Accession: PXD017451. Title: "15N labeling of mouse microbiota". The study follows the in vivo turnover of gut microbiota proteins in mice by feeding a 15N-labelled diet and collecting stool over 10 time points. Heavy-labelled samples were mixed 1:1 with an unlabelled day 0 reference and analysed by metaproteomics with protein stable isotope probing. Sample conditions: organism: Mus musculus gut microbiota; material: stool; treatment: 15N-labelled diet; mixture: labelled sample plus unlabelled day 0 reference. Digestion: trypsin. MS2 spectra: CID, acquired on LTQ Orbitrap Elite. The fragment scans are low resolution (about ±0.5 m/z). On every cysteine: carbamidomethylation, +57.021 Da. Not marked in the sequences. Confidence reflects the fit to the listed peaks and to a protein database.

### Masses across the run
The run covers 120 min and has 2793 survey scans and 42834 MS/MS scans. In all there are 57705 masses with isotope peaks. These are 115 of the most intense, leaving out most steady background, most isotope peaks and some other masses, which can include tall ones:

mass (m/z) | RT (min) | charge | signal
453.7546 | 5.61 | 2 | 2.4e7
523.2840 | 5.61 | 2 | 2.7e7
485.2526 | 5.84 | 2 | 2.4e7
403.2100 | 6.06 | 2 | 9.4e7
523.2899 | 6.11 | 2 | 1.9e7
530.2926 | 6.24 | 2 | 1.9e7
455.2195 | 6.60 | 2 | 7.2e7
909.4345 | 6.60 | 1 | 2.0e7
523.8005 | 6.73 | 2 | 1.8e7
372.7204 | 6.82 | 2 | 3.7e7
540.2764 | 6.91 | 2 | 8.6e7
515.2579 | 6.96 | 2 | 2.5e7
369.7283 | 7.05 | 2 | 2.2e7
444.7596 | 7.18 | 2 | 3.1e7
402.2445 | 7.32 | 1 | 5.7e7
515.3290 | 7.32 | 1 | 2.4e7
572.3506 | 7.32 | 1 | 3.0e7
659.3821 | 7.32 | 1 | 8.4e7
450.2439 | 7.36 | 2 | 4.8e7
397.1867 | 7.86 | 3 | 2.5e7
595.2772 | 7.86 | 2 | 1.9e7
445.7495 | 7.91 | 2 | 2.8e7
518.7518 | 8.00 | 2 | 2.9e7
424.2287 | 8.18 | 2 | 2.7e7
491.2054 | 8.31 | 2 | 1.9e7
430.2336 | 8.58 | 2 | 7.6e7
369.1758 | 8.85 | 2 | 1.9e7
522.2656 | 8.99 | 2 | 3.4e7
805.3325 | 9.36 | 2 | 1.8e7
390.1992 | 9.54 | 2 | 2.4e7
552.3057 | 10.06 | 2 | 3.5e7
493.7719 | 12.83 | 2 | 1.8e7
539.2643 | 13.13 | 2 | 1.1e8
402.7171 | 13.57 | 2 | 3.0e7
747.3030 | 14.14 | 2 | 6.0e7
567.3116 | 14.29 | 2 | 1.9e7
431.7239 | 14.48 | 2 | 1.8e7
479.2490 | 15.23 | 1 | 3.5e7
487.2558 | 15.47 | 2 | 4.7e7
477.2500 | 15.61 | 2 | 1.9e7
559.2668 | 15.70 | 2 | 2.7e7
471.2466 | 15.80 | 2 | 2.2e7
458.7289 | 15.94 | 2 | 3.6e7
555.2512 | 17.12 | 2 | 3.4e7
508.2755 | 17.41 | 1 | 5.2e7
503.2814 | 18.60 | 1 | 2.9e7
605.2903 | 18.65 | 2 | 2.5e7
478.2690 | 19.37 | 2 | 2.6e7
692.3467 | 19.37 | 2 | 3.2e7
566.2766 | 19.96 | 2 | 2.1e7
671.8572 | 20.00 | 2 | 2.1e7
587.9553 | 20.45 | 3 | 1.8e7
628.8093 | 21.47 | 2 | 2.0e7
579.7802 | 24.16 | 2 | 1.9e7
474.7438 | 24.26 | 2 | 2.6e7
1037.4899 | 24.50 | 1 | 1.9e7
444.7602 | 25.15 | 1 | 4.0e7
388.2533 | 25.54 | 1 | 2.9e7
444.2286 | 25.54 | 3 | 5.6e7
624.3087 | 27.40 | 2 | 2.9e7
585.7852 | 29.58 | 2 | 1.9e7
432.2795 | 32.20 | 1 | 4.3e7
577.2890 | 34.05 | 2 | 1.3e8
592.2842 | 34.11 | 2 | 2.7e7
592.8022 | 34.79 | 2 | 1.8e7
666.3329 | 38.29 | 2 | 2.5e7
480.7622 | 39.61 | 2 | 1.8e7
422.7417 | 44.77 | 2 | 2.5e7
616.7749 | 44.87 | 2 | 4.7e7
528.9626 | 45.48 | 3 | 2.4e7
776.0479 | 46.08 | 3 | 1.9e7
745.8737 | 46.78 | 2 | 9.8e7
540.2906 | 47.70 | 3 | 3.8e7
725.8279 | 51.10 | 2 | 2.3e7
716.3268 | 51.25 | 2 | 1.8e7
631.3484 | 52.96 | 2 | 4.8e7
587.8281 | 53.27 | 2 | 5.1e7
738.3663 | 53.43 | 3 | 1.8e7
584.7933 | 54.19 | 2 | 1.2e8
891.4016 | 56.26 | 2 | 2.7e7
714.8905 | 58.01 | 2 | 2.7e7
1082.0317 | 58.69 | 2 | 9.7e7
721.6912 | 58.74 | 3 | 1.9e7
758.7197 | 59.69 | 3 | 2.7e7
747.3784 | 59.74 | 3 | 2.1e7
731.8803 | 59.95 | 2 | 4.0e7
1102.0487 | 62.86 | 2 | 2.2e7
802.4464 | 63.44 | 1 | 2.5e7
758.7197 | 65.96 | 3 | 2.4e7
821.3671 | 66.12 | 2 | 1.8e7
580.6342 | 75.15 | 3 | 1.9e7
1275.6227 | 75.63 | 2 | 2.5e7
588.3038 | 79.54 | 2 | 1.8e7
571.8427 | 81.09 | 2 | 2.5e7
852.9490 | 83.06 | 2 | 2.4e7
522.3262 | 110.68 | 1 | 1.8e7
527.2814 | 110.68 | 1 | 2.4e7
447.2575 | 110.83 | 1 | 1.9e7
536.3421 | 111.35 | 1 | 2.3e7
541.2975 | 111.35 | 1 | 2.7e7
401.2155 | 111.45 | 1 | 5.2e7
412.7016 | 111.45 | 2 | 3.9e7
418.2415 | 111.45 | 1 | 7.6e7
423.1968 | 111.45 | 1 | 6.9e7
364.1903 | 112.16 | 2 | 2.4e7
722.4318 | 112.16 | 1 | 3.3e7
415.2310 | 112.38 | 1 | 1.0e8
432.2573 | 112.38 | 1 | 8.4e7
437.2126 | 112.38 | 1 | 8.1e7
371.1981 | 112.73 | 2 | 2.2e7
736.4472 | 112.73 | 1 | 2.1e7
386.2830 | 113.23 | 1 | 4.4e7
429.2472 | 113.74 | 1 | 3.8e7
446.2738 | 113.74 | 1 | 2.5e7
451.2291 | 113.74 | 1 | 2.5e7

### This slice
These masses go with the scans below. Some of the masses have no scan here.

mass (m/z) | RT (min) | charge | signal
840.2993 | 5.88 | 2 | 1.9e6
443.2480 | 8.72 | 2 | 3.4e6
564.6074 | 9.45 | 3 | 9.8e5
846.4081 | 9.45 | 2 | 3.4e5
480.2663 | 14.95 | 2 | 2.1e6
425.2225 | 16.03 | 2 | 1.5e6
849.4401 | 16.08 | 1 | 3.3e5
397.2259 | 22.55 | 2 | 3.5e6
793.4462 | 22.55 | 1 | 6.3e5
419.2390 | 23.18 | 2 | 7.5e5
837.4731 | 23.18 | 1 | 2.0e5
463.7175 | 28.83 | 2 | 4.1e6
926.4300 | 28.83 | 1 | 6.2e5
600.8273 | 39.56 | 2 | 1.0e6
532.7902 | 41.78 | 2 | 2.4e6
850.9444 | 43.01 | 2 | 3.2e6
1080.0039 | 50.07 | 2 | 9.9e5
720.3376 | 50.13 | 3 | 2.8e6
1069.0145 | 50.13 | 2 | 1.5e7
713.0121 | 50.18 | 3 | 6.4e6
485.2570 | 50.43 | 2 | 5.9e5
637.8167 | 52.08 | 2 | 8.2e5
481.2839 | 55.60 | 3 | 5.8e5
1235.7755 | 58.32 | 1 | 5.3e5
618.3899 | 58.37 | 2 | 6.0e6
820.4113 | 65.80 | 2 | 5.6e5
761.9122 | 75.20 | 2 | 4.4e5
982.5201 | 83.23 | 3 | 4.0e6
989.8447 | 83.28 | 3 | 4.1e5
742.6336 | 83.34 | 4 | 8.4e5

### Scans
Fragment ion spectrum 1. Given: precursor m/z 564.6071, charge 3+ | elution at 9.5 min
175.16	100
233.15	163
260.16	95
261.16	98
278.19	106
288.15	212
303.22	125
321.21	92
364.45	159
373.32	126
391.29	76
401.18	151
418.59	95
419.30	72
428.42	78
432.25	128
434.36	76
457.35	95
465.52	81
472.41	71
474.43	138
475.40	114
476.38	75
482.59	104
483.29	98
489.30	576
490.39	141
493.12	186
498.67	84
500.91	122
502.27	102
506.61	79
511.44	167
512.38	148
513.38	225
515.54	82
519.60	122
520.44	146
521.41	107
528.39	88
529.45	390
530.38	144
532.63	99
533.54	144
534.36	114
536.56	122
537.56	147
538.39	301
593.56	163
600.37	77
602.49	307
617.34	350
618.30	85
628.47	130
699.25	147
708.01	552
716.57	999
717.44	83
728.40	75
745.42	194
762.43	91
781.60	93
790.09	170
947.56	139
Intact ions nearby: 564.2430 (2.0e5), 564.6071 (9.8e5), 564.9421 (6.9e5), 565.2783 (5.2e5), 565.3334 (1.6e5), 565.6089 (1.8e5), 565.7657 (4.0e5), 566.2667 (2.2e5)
Identified fragments:
m/z 175.16: y1
m/z 233.15: a2
m/z 261.16: b2
m/z 303.22: y2
m/z 428.42: y7-H2O++
m/z 432.25: y3
m/z 474.43: b8++
m/z 489.30: y4
m/z 490.39: y4 13C
m/z 529.45: b9-H2O++
m/z 538.39: b9++
m/z 600.37: y5-NH3
m/z 602.49: b10++
m/z 617.34: y5
m/z 618.30: y5 13C
m/z 716.57: y12++
m/z 728.40: y6-NH3
m/z 745.42: y6
m/z 762.43: b6
m/z 790.09: y13++
m/z 947.56: b8
Suggested sequence: LFSREEGQQQGEQR (confidence 99%)

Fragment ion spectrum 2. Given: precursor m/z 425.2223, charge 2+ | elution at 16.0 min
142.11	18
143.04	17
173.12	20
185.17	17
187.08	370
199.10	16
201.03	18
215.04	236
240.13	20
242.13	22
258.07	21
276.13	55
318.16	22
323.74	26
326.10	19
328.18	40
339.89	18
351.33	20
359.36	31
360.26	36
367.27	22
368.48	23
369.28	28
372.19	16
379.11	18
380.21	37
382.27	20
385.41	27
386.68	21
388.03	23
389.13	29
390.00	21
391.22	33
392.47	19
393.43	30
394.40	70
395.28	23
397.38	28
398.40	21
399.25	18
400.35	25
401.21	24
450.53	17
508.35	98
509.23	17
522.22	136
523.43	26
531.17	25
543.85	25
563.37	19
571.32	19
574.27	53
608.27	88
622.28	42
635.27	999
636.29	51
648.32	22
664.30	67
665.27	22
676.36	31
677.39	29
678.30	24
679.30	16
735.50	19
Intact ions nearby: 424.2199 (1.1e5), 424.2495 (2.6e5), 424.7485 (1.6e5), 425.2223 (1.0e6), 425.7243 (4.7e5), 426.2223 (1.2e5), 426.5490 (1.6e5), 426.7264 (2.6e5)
Identified fragments:
m/z 187.08: a2
m/z 215.04: b2
m/z 276.13: y2
m/z 318.16: y5++
m/z 328.18: b3
m/z 391.22: y3
m/z 522.22: y4
m/z 574.27: b5
m/z 635.27: y5
m/z 636.29: y5 13C
Suggested sequence: TIIMDEK (confidence 90%)

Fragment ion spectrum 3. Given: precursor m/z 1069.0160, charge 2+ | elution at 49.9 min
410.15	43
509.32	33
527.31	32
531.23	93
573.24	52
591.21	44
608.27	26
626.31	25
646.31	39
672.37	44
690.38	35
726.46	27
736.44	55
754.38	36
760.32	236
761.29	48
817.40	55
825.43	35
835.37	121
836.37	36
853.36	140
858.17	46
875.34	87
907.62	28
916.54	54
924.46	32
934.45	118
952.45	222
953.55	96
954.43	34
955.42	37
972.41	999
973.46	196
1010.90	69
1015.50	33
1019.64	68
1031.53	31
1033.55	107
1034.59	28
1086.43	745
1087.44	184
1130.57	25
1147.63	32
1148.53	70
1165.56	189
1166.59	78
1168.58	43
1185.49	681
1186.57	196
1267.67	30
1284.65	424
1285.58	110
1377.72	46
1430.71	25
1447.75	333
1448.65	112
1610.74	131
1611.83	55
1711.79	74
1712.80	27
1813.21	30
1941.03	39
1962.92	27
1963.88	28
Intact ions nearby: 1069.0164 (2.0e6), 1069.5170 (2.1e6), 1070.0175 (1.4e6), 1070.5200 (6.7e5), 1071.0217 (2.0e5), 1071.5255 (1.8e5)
Identified fragments:
m/z 509.32: b6-H2O
m/z 527.31: b6
m/z 531.23: y4
m/z 646.31: y5
m/z 672.37: b7-H2O
m/z 690.38: b7
m/z 760.32: y6
m/z 761.29: y6 13C
m/z 825.43: a8
m/z 835.37: b8-H2O
m/z 853.36: b8
m/z 875.34: y7
m/z 924.46: a9
m/z 934.45: b9-H2O
m/z 952.45: b9
m/z 953.55: b9 13C
m/z 955.42: y8-NH3
m/z 972.41: y8
m/z 973.46: y8 13C
m/z 1019.64: y18++
m/z 1033.55: b10-H2O
m/z 1034.59: b10-H2O 13C
m/z 1086.43: y9
m/z 1087.44: y9 13C
m/z 1147.63: b11-H2O
m/z 1148.53: b11-NH3
m/z 1165.56: b11
m/z 1166.59: b11 13C
m/z 1168.58: y10-NH3
m/z 1185.49: y10
m/z 1186.57: y10 13C
m/z 1267.67: y11-NH3
m/z 1284.65: y11
m/z 1285.58: y11 13C
m/z 1377.72: b13
m/z 1430.71: y12-NH3
m/z 1447.75: y12
m/z 1448.65: y12 13C
m/z 1610.74: y13
m/z 1611.83: y13 13C
m/z 1711.79: y14
m/z 1712.80: y14 13C
m/z 1962.92: b18
m/z 1963.88: b18 13C
Suggested sequence: VPAGTTYYVVNPDNDENLR (confidence 99%)

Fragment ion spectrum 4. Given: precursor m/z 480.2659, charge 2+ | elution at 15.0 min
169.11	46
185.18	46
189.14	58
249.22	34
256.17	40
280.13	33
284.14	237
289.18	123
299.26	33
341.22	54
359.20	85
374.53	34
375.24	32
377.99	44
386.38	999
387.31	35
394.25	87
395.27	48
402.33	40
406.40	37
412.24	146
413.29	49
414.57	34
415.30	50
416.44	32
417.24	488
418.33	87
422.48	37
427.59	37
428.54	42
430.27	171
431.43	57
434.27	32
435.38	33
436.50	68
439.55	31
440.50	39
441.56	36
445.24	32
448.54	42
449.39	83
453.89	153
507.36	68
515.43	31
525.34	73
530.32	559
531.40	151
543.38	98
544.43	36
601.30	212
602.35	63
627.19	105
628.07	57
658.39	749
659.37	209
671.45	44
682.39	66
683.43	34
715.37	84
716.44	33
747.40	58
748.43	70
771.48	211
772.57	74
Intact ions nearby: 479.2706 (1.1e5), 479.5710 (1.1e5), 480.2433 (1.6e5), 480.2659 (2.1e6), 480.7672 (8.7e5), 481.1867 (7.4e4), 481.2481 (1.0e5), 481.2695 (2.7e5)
Identified fragments:
m/z 189.14: b2
m/z 284.14: b3-H2O
m/z 289.18: y2
m/z 341.22: b4-H2O
m/z 359.20: b4
m/z 386.38: y7++
m/z 412.24: b5-H2O
m/z 413.29: b5-H2O 13C
m/z 417.24: y3
m/z 418.33: y3 13C
m/z 430.27: b5
m/z 431.43: b5 13C
m/z 525.34: b6-H2O
m/z 530.32: y4
m/z 531.40: y4 13C
m/z 543.38: b6
m/z 544.43: b6 13C
m/z 601.30: y5
m/z 602.35: y5 13C
m/z 658.39: y6
m/z 659.37: y6 13C
m/z 671.45: b7
m/z 771.48: y7
m/z 772.57: y7 13C
Suggested sequence: STLGALQNR (confidence 99%)

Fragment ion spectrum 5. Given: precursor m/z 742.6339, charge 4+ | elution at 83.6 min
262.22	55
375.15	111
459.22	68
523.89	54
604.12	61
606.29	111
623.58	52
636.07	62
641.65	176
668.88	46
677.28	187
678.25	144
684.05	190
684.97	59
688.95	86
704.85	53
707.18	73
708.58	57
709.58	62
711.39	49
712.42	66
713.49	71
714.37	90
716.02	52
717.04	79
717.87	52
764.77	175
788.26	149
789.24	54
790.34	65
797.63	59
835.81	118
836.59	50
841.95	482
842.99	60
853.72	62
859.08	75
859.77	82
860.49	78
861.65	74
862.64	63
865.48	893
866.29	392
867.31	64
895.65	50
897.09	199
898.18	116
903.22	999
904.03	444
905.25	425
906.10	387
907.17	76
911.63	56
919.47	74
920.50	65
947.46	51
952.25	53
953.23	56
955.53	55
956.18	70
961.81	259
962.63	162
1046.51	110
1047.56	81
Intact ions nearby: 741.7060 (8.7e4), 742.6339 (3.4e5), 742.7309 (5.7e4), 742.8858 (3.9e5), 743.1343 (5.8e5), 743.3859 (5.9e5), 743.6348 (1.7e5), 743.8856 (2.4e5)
Identified fragments: -
Suggested sequence: none found

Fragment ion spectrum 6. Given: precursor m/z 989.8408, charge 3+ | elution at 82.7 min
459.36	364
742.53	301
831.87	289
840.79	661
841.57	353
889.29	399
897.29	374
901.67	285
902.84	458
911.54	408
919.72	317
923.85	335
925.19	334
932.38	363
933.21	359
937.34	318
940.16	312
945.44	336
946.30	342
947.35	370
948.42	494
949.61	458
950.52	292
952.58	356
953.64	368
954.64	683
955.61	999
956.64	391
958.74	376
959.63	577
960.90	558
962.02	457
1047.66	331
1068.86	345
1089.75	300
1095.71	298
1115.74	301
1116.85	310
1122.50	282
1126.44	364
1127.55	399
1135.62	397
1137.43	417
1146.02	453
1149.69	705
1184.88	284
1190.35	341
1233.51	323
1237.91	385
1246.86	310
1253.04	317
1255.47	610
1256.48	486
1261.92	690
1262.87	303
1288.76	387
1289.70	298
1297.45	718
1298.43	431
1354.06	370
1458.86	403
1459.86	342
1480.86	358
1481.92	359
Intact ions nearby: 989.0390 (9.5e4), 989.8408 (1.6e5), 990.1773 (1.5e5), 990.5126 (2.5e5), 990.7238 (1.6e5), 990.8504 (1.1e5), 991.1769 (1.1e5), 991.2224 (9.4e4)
Identified fragments:
m/z 459.36: y5
m/z 901.67: y9-H2O
m/z 911.54: b17++
m/z 919.72: y9
m/z 960.90: b18++
m/z 1047.66: y10
m/z 1089.75: b20++
m/z 1146.02: b21++
m/z 1233.51: y23++
m/z 1255.47: b23++
m/z 1261.92: y24++
m/z 1297.45: y25++
m/z 1354.06: y26++
m/z 1458.86: y14
m/z 1459.86: y14 13C
Suggested sequence: NFLAGSKDNVISQIPSQVQELAFPGSAK with a sodium ion in place of a proton (+21.982 Da); the site is not settled (confidence 40%) / none of these (confidence 60%)

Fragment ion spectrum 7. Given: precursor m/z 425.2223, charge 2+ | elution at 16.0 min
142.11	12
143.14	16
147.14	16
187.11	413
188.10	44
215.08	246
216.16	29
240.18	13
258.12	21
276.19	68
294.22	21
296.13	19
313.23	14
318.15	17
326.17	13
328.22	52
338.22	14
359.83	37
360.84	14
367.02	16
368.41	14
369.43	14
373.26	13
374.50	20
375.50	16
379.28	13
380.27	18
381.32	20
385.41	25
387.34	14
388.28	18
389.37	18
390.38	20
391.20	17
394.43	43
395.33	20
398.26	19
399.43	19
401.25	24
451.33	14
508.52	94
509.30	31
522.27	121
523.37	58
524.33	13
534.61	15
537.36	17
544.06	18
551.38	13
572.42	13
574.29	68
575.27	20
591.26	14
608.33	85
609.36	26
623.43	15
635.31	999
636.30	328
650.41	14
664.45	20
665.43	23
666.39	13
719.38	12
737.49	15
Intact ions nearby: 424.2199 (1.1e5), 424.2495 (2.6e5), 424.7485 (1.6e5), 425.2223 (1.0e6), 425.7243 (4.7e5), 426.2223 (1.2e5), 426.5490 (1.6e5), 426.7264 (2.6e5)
The same precursor as scan 2 and at about the same time. Recurring here: scan 2's b2, b3, b5, y2, y4 and y5.
Identified fragments:
m/z 187.11: a2
m/z 215.08: b2
m/z 258.12: y2-H2O
m/z 276.19: y2
m/z 328.22: b3
m/z 522.27: y4
m/z 574.29: b5
m/z 575.27: b5 13C
m/z 635.31: y5
m/z 636.30: y5 13C
Suggested sequence: TIIMDEK (confidence 99%)

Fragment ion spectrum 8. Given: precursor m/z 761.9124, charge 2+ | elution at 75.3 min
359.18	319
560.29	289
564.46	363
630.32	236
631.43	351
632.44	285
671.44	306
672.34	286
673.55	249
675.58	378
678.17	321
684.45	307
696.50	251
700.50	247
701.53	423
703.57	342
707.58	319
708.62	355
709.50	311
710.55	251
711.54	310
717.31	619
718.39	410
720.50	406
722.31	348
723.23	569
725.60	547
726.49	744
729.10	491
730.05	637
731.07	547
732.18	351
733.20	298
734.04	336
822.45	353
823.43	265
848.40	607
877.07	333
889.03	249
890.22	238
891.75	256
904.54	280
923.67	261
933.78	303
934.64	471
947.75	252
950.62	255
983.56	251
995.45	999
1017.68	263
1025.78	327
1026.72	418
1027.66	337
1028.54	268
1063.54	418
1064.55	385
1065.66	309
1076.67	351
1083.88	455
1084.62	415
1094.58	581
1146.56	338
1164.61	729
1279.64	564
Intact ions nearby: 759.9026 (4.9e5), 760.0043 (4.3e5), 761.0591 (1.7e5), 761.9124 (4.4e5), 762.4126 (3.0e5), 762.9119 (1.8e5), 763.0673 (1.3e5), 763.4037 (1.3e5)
Identified fragments:
m/z 359.18: y3
m/z 696.50: y12-H2O++
m/z 701.53: y6
m/z 822.45: b7
m/z 848.40: y7
m/z 950.62: b8
m/z 995.45: y8
m/z 1063.54: b9
m/z 1094.58: y9
m/z 1146.56: b10-H2O
m/z 1164.61: b10
m/z 1279.64: b11
Suggested sequence: IDTVVFFQITDPK (confidence 99%)

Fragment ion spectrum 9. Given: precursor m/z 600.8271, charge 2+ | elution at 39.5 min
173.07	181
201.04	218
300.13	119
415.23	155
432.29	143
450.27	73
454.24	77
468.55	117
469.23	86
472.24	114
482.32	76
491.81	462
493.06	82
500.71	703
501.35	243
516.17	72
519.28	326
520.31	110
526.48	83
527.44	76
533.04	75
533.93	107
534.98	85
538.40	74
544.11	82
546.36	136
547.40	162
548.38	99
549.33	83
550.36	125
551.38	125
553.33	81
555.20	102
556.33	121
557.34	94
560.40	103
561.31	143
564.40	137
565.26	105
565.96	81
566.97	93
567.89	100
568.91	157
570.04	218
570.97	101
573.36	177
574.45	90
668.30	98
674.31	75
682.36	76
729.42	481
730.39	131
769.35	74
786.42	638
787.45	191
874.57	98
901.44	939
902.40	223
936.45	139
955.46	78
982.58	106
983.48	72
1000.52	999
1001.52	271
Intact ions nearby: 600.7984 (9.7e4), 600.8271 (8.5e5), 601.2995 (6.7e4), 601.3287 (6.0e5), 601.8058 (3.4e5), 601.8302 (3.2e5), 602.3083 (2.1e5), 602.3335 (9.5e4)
Identified fragments:
m/z 173.07: a2
m/z 201.04: b2
m/z 300.13: b3
m/z 415.23: b4
m/z 432.29: y4
m/z 454.24: b5-H2O
m/z 472.24: b5
m/z 491.81: y10-H2O++
m/z 500.71: y10++
m/z 519.28: y5
m/z 520.31: y5 13C
m/z 682.36: b7
m/z 729.42: y7
m/z 730.39: y7 13C
m/z 786.42: y8
m/z 787.45: y8 13C
m/z 901.44: y9
m/z 902.40: y9 13C
m/z 955.46: b10
m/z 1000.52: y10
m/z 1001.52: y10 13C
Suggested sequence: SIVDGPISGEVK (confidence 99%)

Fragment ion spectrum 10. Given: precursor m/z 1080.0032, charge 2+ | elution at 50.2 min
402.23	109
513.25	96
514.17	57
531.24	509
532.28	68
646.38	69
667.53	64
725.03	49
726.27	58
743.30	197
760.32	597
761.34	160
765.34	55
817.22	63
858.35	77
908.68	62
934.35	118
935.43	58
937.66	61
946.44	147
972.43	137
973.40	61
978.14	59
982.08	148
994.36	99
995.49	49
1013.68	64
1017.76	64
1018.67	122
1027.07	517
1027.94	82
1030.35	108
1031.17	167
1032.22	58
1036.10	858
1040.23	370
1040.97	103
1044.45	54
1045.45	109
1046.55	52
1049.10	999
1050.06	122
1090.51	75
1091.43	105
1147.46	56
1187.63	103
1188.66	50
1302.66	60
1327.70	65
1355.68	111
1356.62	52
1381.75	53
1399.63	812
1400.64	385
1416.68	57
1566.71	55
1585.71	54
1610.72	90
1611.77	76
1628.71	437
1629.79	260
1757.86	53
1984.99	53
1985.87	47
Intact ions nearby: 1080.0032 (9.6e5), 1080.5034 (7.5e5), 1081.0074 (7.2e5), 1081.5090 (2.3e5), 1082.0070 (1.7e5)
Relative to scan 3, the neutral mass is about 21.97 Da heavier. Recurring here: scan 3's y4, y5 and y6. Moved by the same mass, divided by the ion's charge: scan 3's b13 to 1399.63, b18 to 1984.99, y8 to 994.36, y18++ to 1030.35.
Identified fragments:
m/z 402.23: y3
m/z 513.25: y4-H2O
m/z 531.24: y4
m/z 532.28: y4 13C
m/z 646.38: y5
m/z 726.27: y12-H2O++
m/z 743.30: y6-NH3
m/z 760.32: y6
m/z 761.34: y6 13C
m/z 858.35: y14-H2O++
m/z 934.35: b9-H2O
m/z 935.43: b9-H2O 13C
m/z 946.44: y16++
m/z 982.08: y17++
m/z 994.36: y8
m/z 995.49: y8 13C
m/z 1030.35: y18++
m/z 1090.51: y9-H2O
m/z 1091.43: y9-NH3
m/z 1147.46: b11-H2O
m/z 1381.75: b13-H2O
m/z 1399.63: b13
m/z 1400.64: b13 13C
m/z 1610.72: b15-H2O
m/z 1628.71: b15
m/z 1629.79: b15 13C
m/z 1757.86: b16
m/z 1984.99: b18
m/z 1985.87: b18 13C
Suggested sequence: VPAGTTYYVVNPDNDENLR + a sodium ion in place of a proton (+21.982 Da) (site open) (confidence 90%)

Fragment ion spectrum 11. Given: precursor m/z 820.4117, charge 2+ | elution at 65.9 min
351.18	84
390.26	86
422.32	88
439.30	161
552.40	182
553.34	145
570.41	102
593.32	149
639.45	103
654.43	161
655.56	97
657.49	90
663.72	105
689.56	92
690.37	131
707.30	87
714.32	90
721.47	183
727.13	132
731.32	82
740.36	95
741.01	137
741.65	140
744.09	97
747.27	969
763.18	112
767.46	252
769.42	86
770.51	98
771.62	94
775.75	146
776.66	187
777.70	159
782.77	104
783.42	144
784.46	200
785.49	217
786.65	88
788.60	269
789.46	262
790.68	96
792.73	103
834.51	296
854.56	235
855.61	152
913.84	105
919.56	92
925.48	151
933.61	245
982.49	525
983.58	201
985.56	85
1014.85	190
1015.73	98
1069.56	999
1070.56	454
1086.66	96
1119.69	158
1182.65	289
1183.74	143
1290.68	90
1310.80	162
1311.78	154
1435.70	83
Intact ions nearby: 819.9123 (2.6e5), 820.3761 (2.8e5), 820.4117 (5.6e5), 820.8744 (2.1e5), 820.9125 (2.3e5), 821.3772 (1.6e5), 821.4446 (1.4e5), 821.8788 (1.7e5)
Identified fragments:
m/z 390.26: y3
m/z 439.30: b6-H2O
m/z 552.40: b7-H2O
m/z 553.34: y4
m/z 570.41: b7
m/z 639.45: b8-H2O
m/z 654.43: y5
m/z 657.49: b8
m/z 714.32: b9
m/z 741.01: y15++
m/z 767.46: b10-H2O
m/z 776.66: y16++
m/z 783.42: y6
m/z 785.49: b10
m/z 786.65: b10 13C
m/z 854.56: y7
m/z 855.61: y7 13C
m/z 925.48: y8
m/z 982.49: y9
m/z 983.58: y9 13C
m/z 985.56: b12
m/z 1069.56: y10
m/z 1070.56: y10 13C
m/z 1086.66: b13
m/z 1182.65: y11
m/z 1183.74: y11 13C
m/z 1310.80: y13
m/z 1311.78: y13 13C
m/z 1435.70: b15
Suggested sequence: SAGLGAISGAAETYWGK selected as M+1 (confidence 99%)

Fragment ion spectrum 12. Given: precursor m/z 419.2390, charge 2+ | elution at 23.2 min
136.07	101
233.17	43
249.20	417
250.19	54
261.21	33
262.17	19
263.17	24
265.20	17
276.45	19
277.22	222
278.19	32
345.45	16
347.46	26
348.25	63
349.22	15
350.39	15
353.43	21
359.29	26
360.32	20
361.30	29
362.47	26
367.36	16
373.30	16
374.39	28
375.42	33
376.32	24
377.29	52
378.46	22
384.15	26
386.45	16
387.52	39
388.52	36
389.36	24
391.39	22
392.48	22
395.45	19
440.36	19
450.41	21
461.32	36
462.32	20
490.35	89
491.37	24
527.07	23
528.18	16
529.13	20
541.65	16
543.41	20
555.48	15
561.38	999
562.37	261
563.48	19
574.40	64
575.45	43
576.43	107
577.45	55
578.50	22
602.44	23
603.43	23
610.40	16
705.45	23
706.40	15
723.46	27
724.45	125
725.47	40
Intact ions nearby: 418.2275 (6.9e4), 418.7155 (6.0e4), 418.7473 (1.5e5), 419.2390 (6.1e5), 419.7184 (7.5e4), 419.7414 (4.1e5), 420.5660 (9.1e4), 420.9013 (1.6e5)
Identified fragments:
m/z 136.07: imm. Y
m/z 249.20: a2
m/z 277.22: b2
m/z 348.25: b3
m/z 359.29: y3-H2O
m/z 377.29: y3
m/z 461.32: b4
m/z 490.35: y4
m/z 491.37: y4 13C
m/z 561.38: y5
m/z 724.45: y6
m/z 725.47: y6 13C
Suggested sequence: LYALTEK (confidence 99%)

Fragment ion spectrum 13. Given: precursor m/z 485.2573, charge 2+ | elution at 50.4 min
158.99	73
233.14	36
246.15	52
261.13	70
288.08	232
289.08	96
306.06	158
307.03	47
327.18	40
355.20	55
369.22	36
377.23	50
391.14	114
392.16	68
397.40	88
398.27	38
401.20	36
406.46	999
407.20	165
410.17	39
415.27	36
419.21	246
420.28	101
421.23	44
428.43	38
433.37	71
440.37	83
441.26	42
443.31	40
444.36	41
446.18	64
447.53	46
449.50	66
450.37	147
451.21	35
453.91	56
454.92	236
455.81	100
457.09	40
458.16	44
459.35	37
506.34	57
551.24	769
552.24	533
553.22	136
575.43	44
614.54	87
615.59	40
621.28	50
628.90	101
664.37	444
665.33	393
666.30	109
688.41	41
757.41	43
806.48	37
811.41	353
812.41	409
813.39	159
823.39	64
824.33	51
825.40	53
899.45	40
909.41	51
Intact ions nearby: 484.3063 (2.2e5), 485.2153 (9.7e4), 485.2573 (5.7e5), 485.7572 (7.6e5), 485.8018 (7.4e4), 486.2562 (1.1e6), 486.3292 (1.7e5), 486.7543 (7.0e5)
Identified fragments:
m/z 158.99: b2
m/z 246.15: y2
m/z 288.08: b3-H2O
m/z 306.06: b3
m/z 377.23: y3
m/z 397.40: y7-H2O++
m/z 401.20: b4-H2O
m/z 406.46: y7++
m/z 419.21: b4
m/z 446.18: y4-H2O
m/z 506.34: b5
m/z 551.24: y5
m/z 664.37: y6
m/z 811.41: y7
m/z 823.39: b8
Suggested sequence: ASFLSSMVK (confidence 99%)

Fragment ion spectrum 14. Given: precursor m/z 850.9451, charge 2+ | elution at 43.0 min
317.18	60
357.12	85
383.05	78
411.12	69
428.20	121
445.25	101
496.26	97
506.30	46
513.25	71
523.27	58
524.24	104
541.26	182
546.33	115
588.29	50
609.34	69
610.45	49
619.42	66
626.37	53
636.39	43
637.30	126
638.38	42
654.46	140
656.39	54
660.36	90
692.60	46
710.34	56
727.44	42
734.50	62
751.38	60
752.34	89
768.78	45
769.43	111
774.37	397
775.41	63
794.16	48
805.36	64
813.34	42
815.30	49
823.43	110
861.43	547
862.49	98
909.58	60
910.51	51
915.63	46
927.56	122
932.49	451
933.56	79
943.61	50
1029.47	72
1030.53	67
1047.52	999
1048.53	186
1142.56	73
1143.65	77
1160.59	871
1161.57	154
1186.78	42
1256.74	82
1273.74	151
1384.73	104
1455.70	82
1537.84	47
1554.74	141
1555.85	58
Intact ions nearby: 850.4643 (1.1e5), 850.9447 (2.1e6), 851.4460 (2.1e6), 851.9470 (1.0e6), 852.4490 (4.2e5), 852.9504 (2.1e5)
Identified fragments:
m/z 411.12: b4-NH3
m/z 428.20: b4
m/z 513.25: a5
m/z 523.27: b5-H2O
m/z 524.24: b5-NH3
m/z 541.26: b5
m/z 626.37: a6
m/z 636.39: b6-H2O
m/z 637.30: b6-NH3 or y13++
m/z 654.46: b6
m/z 751.38: b7-H2O
m/z 752.34: b7-NH3
m/z 769.43: b7
m/z 823.43: b8-NH3
m/z 861.43: y9
m/z 862.49: y9 13C
m/z 932.49: y10
m/z 933.56: y10 13C
m/z 1029.47: y11-H2O
m/z 1047.52: y11
m/z 1048.53: y11 13C
m/z 1142.56: y12-H2O
m/z 1143.65: y12-NH3
m/z 1160.59: y12
m/z 1161.57: y12 13C
m/z 1256.74: y13-NH3
m/z 1273.74: y13
m/z 1384.73: y14-H2O
m/z 1455.70: b15
m/z 1537.84: b16-NH3
m/z 1554.74: b16
m/z 1555.85: b16 13C
Suggested sequence: LANEILDAANNTGASVK (confidence 99%)

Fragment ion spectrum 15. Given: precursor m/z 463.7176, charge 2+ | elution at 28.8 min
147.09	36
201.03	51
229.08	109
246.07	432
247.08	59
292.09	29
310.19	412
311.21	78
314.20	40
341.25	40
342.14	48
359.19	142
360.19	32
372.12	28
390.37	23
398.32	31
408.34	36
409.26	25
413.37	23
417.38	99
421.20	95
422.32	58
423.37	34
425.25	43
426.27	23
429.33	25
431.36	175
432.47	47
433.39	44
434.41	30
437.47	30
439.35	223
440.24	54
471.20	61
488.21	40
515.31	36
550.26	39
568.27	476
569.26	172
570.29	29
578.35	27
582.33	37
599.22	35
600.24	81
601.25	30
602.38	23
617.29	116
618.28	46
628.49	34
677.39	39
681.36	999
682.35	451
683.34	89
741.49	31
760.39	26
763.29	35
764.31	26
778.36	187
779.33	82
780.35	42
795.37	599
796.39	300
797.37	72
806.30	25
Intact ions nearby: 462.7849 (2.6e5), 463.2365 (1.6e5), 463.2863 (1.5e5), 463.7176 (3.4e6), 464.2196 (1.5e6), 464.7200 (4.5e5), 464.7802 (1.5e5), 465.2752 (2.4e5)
Identified fragments:
m/z 147.09: y1
m/z 229.08: b2-NH3
m/z 246.07: b2
m/z 310.19: y2
m/z 342.14: b3-NH3
m/z 359.19: b3
m/z 360.19: b3 13C
m/z 421.20: y3-H2O
m/z 439.35: y3
m/z 440.24: y3 13C
m/z 471.20: b4-NH3
m/z 488.21: b4
m/z 550.26: y4-H2O
m/z 568.27: y4
m/z 569.26: y4 13C
m/z 599.22: b5-H2O
m/z 600.24: b5-NH3
m/z 601.25: b5-NH3 13C
m/z 617.29: b5
m/z 618.28: b5 13C
m/z 681.36: y5
m/z 682.35: y5 13C
m/z 763.29: b6-NH3
m/z 778.36: y6-NH3
m/z 779.33: y6-NH3 13C
m/z 780.35: b6
m/z 795.37: y6
m/z 796.39: y6 13C
Suggested sequence: MNLEEYK (confidence 99%)

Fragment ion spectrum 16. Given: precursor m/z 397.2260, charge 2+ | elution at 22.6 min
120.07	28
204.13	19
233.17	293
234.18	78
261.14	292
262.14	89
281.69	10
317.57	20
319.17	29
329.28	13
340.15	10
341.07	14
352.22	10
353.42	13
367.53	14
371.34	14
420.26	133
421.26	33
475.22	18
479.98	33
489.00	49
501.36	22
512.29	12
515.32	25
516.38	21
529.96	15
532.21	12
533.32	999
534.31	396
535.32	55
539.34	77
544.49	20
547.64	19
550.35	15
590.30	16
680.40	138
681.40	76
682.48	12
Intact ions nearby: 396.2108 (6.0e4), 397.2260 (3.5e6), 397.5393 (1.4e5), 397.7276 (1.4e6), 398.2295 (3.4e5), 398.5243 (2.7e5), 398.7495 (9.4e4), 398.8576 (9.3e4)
Identified fragments:
m/z 120.07: imm. F
m/z 233.17: a2
m/z 261.14: b2
m/z 319.17: y3
m/z 420.26: y4
m/z 421.26: y4 13C
m/z 515.32: y5-H2O
m/z 533.32: y5
m/z 534.31: y5 13C
m/z 680.40: y6
m/z 681.40: y6 13C
Suggested sequence: IFITN(+0.98)GK (confidence 99%)

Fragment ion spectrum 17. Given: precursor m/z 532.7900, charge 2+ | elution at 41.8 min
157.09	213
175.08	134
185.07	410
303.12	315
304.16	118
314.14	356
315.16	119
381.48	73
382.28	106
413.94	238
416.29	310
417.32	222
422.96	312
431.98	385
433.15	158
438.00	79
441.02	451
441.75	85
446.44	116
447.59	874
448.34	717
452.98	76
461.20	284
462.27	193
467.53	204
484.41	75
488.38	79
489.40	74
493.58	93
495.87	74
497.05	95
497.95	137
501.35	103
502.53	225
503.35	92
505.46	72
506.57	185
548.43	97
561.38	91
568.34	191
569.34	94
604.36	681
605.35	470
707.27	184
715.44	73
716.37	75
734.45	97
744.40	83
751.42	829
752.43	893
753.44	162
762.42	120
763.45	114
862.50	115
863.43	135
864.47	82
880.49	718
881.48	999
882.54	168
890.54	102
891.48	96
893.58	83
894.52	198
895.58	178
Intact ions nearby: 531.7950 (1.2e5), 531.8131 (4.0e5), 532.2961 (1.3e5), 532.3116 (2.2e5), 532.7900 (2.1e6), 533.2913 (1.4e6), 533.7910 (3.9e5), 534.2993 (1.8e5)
Identified fragments:
m/z 157.09: a2 or y1-H2O
m/z 175.08: y1
m/z 185.07: b2
m/z 303.12: y2
m/z 314.14: b3
m/z 416.29: y3
m/z 441.02: y7++
m/z 461.20: b4
m/z 488.38: y8-H2O++
m/z 604.36: y5
m/z 744.40: b7-H2O
m/z 751.42: y6
m/z 762.42: b7
m/z 862.50: a8 or y7-H2O
m/z 863.43: y7-NH3
m/z 864.47: y7-NH3 13C
m/z 880.49: y7
m/z 890.54: b8
Suggested sequence: AIEFSTLQR (confidence 99%)

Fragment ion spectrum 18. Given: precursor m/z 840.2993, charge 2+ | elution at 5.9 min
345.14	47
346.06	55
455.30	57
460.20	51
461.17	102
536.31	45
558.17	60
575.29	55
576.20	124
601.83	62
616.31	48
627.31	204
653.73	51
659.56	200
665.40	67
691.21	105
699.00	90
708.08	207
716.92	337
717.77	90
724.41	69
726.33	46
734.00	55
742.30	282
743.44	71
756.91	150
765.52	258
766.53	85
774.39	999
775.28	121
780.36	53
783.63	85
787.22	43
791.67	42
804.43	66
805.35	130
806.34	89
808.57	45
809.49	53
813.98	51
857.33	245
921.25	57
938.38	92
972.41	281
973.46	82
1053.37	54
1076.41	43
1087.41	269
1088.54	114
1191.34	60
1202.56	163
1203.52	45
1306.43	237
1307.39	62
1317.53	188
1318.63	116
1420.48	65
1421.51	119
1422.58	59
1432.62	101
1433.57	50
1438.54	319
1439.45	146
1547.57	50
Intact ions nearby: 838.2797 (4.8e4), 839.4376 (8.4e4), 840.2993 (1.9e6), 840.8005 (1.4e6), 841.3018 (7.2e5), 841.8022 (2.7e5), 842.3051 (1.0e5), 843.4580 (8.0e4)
Identified fragments:
m/z 345.14: y3-H2O
m/z 346.06: y3-NH3
m/z 455.30: b4
m/z 460.20: y4-H2O
m/z 461.17: y4-NH3
m/z 575.29: y5-H2O
m/z 576.20: y5-NH3
m/z 627.31: b6
m/z 691.21: y6-NH3 or y12++
m/z 708.08: y6
m/z 716.92: b13++
m/z 724.41: b7-H2O
m/z 742.30: b7
m/z 743.44: b7 13C
m/z 774.39: b14++
m/z 783.63: y14++
m/z 857.33: b8
m/z 921.25: y8-NH3
m/z 938.38: y8
m/z 972.41: b9
m/z 973.46: b9 13C
m/z 1053.37: y9
m/z 1087.41: b10
m/z 1088.54: b10 13C
m/z 1202.56: b11
m/z 1203.52: b11 13C
m/z 1317.53: b12
m/z 1318.63: b12 13C
m/z 1420.48: y13-H2O
m/z 1421.51: y13-NH3
m/z 1422.58: y13-NH3 13C
m/z 1432.62: b13
m/z 1433.57: b13 13C
m/z 1438.54: y13
m/z 1439.45: y13 13C
m/z 1547.57: b14
Suggested sequence: IQGRGDDDDDDDDDN (confidence 99%)

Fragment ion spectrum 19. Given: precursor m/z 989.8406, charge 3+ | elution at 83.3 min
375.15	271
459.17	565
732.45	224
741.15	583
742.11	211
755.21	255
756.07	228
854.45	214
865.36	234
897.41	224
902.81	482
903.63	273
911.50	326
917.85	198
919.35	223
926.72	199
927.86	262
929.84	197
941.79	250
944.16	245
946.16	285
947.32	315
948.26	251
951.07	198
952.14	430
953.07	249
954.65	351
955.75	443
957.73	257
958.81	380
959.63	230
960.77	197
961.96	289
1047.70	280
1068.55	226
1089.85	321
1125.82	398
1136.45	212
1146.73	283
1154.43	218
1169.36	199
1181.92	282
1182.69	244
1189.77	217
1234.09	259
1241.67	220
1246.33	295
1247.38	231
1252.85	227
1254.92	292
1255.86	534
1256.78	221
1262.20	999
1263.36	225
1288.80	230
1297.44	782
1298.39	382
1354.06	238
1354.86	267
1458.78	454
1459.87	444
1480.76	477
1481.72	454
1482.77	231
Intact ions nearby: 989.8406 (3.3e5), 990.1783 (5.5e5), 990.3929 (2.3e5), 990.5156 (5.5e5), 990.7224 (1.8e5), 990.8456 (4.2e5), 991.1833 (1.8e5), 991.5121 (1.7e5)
Identified fragments: -
Suggested sequence: no confident match

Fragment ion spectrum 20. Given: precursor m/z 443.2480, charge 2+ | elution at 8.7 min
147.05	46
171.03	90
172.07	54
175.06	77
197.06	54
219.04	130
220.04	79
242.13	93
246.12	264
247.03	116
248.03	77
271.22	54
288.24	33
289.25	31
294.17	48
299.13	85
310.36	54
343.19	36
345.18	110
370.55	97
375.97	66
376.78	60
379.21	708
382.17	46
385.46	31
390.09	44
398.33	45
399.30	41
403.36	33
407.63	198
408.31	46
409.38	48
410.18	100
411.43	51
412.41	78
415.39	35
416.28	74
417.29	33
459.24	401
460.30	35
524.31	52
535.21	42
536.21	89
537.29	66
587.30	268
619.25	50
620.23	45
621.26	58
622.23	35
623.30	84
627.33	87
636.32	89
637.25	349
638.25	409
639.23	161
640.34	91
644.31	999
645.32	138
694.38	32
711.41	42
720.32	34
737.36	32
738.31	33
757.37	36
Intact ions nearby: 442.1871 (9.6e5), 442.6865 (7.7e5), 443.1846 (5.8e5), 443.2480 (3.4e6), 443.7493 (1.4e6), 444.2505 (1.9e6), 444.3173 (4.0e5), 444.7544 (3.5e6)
Identified fragments:
m/z 175.06: y1
m/z 242.13: b3
m/z 246.12: y2
m/z 299.13: b4
m/z 345.18: y3
m/z 379.21: y7++
m/z 407.63: y8++
m/z 410.18: b5-NH3
m/z 459.24: y4
m/z 460.30: y4 13C
m/z 524.31: b6-NH3
m/z 587.30: y5
m/z 623.30: b7-NH3
m/z 627.33: y6-NH3
m/z 640.34: b7
m/z 644.31: y6
m/z 645.32: y6 13C
m/z 694.38: b8-NH3
m/z 711.41: b8
m/z 757.37: y7
Suggested sequence: AGLGQNVAR (confidence 99%)

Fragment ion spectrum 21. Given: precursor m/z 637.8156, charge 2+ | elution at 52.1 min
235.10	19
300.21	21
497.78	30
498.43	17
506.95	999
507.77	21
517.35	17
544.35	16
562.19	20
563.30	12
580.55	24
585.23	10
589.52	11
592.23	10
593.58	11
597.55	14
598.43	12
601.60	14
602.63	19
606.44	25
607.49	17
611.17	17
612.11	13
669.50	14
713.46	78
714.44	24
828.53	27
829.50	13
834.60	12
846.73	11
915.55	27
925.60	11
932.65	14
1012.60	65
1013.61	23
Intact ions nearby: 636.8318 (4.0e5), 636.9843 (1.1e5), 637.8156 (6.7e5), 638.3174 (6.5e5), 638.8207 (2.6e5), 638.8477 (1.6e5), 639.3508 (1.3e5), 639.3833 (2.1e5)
Identified fragments:
m/z 497.78: y9-H2O++
m/z 506.95: y9++
m/z 517.35: y4
m/z 562.19: b5
m/z 580.55: y10++
m/z 713.46: y6
m/z 714.44: y6 13C
m/z 828.53: y7
m/z 829.50: y7 13C
m/z 915.55: y8
m/z 1012.60: y9
m/z 1013.61: y9 13C
Suggested sequence: DFPSDPVEQLK (confidence 99%)

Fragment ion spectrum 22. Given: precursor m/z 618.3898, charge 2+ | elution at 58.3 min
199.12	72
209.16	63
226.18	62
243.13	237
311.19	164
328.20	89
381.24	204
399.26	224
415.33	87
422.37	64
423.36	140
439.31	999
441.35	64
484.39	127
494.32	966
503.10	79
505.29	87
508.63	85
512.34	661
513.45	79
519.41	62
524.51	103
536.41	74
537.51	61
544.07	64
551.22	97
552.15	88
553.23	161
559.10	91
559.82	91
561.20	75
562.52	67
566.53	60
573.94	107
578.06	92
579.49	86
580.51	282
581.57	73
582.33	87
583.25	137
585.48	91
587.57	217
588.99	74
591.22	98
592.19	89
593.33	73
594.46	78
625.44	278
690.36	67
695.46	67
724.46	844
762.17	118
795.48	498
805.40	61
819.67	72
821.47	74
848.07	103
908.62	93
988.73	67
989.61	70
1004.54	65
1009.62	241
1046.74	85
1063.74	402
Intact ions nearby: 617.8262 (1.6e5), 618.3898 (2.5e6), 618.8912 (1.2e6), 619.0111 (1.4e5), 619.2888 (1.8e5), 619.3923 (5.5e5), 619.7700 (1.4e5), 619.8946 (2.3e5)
Identified fragments:
m/z 199.12: a2
m/z 209.16: b2-H2O
m/z 328.20: b3
m/z 415.33: y4
m/z 423.36: b4-H2O
m/z 441.35: b4
m/z 484.39: a5
m/z 494.32: b5-H2O
m/z 505.29: y10++
m/z 512.34: b5
m/z 513.45: b5 13C
m/z 625.44: b6
m/z 724.46: y7
m/z 795.48: y8
m/z 821.47: b8
m/z 908.62: y9
m/z 1009.62: y10
m/z 1046.74: b10-NH3
m/z 1063.74: b10
Suggested sequence: LITLAIPVNKPG (confidence 99%)

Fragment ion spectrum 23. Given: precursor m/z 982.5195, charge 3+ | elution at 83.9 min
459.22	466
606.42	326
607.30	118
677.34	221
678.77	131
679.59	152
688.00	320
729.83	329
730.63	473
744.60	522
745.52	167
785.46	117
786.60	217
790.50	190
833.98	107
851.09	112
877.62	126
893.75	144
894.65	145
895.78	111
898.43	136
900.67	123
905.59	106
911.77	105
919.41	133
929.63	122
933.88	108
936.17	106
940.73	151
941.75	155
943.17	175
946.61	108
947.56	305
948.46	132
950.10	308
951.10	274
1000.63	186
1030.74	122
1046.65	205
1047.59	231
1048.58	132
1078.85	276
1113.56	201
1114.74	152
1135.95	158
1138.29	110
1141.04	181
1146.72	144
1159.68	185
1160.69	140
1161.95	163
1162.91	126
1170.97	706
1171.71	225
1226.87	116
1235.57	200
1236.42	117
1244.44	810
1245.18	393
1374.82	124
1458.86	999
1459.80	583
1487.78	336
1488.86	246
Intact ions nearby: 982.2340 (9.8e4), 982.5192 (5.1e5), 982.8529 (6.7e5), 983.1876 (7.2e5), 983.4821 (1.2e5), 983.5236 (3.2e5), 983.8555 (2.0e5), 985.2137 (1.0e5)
Identified fragments:
m/z 459.22: y5
m/z 606.42: y6
m/z 607.30: y6 13C
m/z 677.34: y7
m/z 688.00: b13++
m/z 729.83: y14++
m/z 744.60: b14++
m/z 786.60: y15++
m/z 790.50: y8
m/z 900.67: b17++
m/z 919.41: y9
m/z 947.56: b9
m/z 948.46: b9 13C
m/z 950.10: b18++
m/z 1046.65: b10
m/z 1047.59: y10
m/z 1048.58: y10 13C
m/z 1078.85: b20++
m/z 1146.72: y11
m/z 1159.68: b11
m/z 1160.69: b11 13C
m/z 1170.97: b22++
m/z 1244.44: b23++
m/z 1374.82: b13
m/z 1458.86: y14
m/z 1459.80: y14 13C
m/z 1487.78: b14
m/z 1488.86: b14 13C
Suggested sequence: NFLAGSKDNVISQIPSQVQELAFPGSAK (confidence 90%)

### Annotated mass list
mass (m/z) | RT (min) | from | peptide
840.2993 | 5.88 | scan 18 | IQGRGDDDDDDDDDN
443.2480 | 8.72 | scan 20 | AGLGQNVAR
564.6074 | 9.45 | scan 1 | LFSREEGQQQGEQR
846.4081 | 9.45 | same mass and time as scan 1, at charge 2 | LFSREEGQQQGEQR
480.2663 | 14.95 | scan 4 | STLGALQNR
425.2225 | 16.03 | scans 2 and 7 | TIIMDEK
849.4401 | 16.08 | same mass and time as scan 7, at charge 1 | TIIMDEK
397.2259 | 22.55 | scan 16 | IFITN(+0.98)GK
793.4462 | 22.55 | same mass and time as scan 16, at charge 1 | IFITN(+0.98)GK
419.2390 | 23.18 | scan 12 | LYALTEK
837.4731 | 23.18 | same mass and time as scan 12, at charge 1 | LYALTEK
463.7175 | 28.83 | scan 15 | MNLEEYK
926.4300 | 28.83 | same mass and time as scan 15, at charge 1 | MNLEEYK
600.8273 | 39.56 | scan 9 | SIVDGPISGEVK
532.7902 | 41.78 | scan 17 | AIEFSTLQR
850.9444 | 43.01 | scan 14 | LANEILDAANNTGASVK
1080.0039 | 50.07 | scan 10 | VPAGTTYYVVNPDNDENLR + a sodium ion in place of a proton (+21.982 Da) (site open)
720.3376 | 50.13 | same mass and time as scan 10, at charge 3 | VPAGTTYYVVNPDNDENLR, carrying a sodium ion in place of a proton (+21.982 Da) at an undetermined site
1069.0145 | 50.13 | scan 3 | VPAGTTYYVVNPDNDENLR
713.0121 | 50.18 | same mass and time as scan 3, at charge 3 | VPAGTTYYVVNPDNDENLR
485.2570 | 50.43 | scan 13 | ASFLSSMVK
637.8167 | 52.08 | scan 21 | DFPSDPVEQLK
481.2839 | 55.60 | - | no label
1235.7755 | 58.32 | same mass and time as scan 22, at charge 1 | LITLAIPVNKPG
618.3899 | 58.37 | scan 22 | LITLAIPVNKPG
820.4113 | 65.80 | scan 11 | SAGLGAISGAAETYWGK selected as M+1
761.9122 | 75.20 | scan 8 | IDTVVFFQITDPK
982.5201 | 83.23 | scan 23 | NFLAGSKDNVISQIPSQVQELAFPGSAK
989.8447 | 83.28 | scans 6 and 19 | NFLAGSKDNVISQIPSQVQELAFPGSAK + a sodium ion in place of a proton (+21.982 Da) (site open) (only a guess)
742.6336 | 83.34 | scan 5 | no label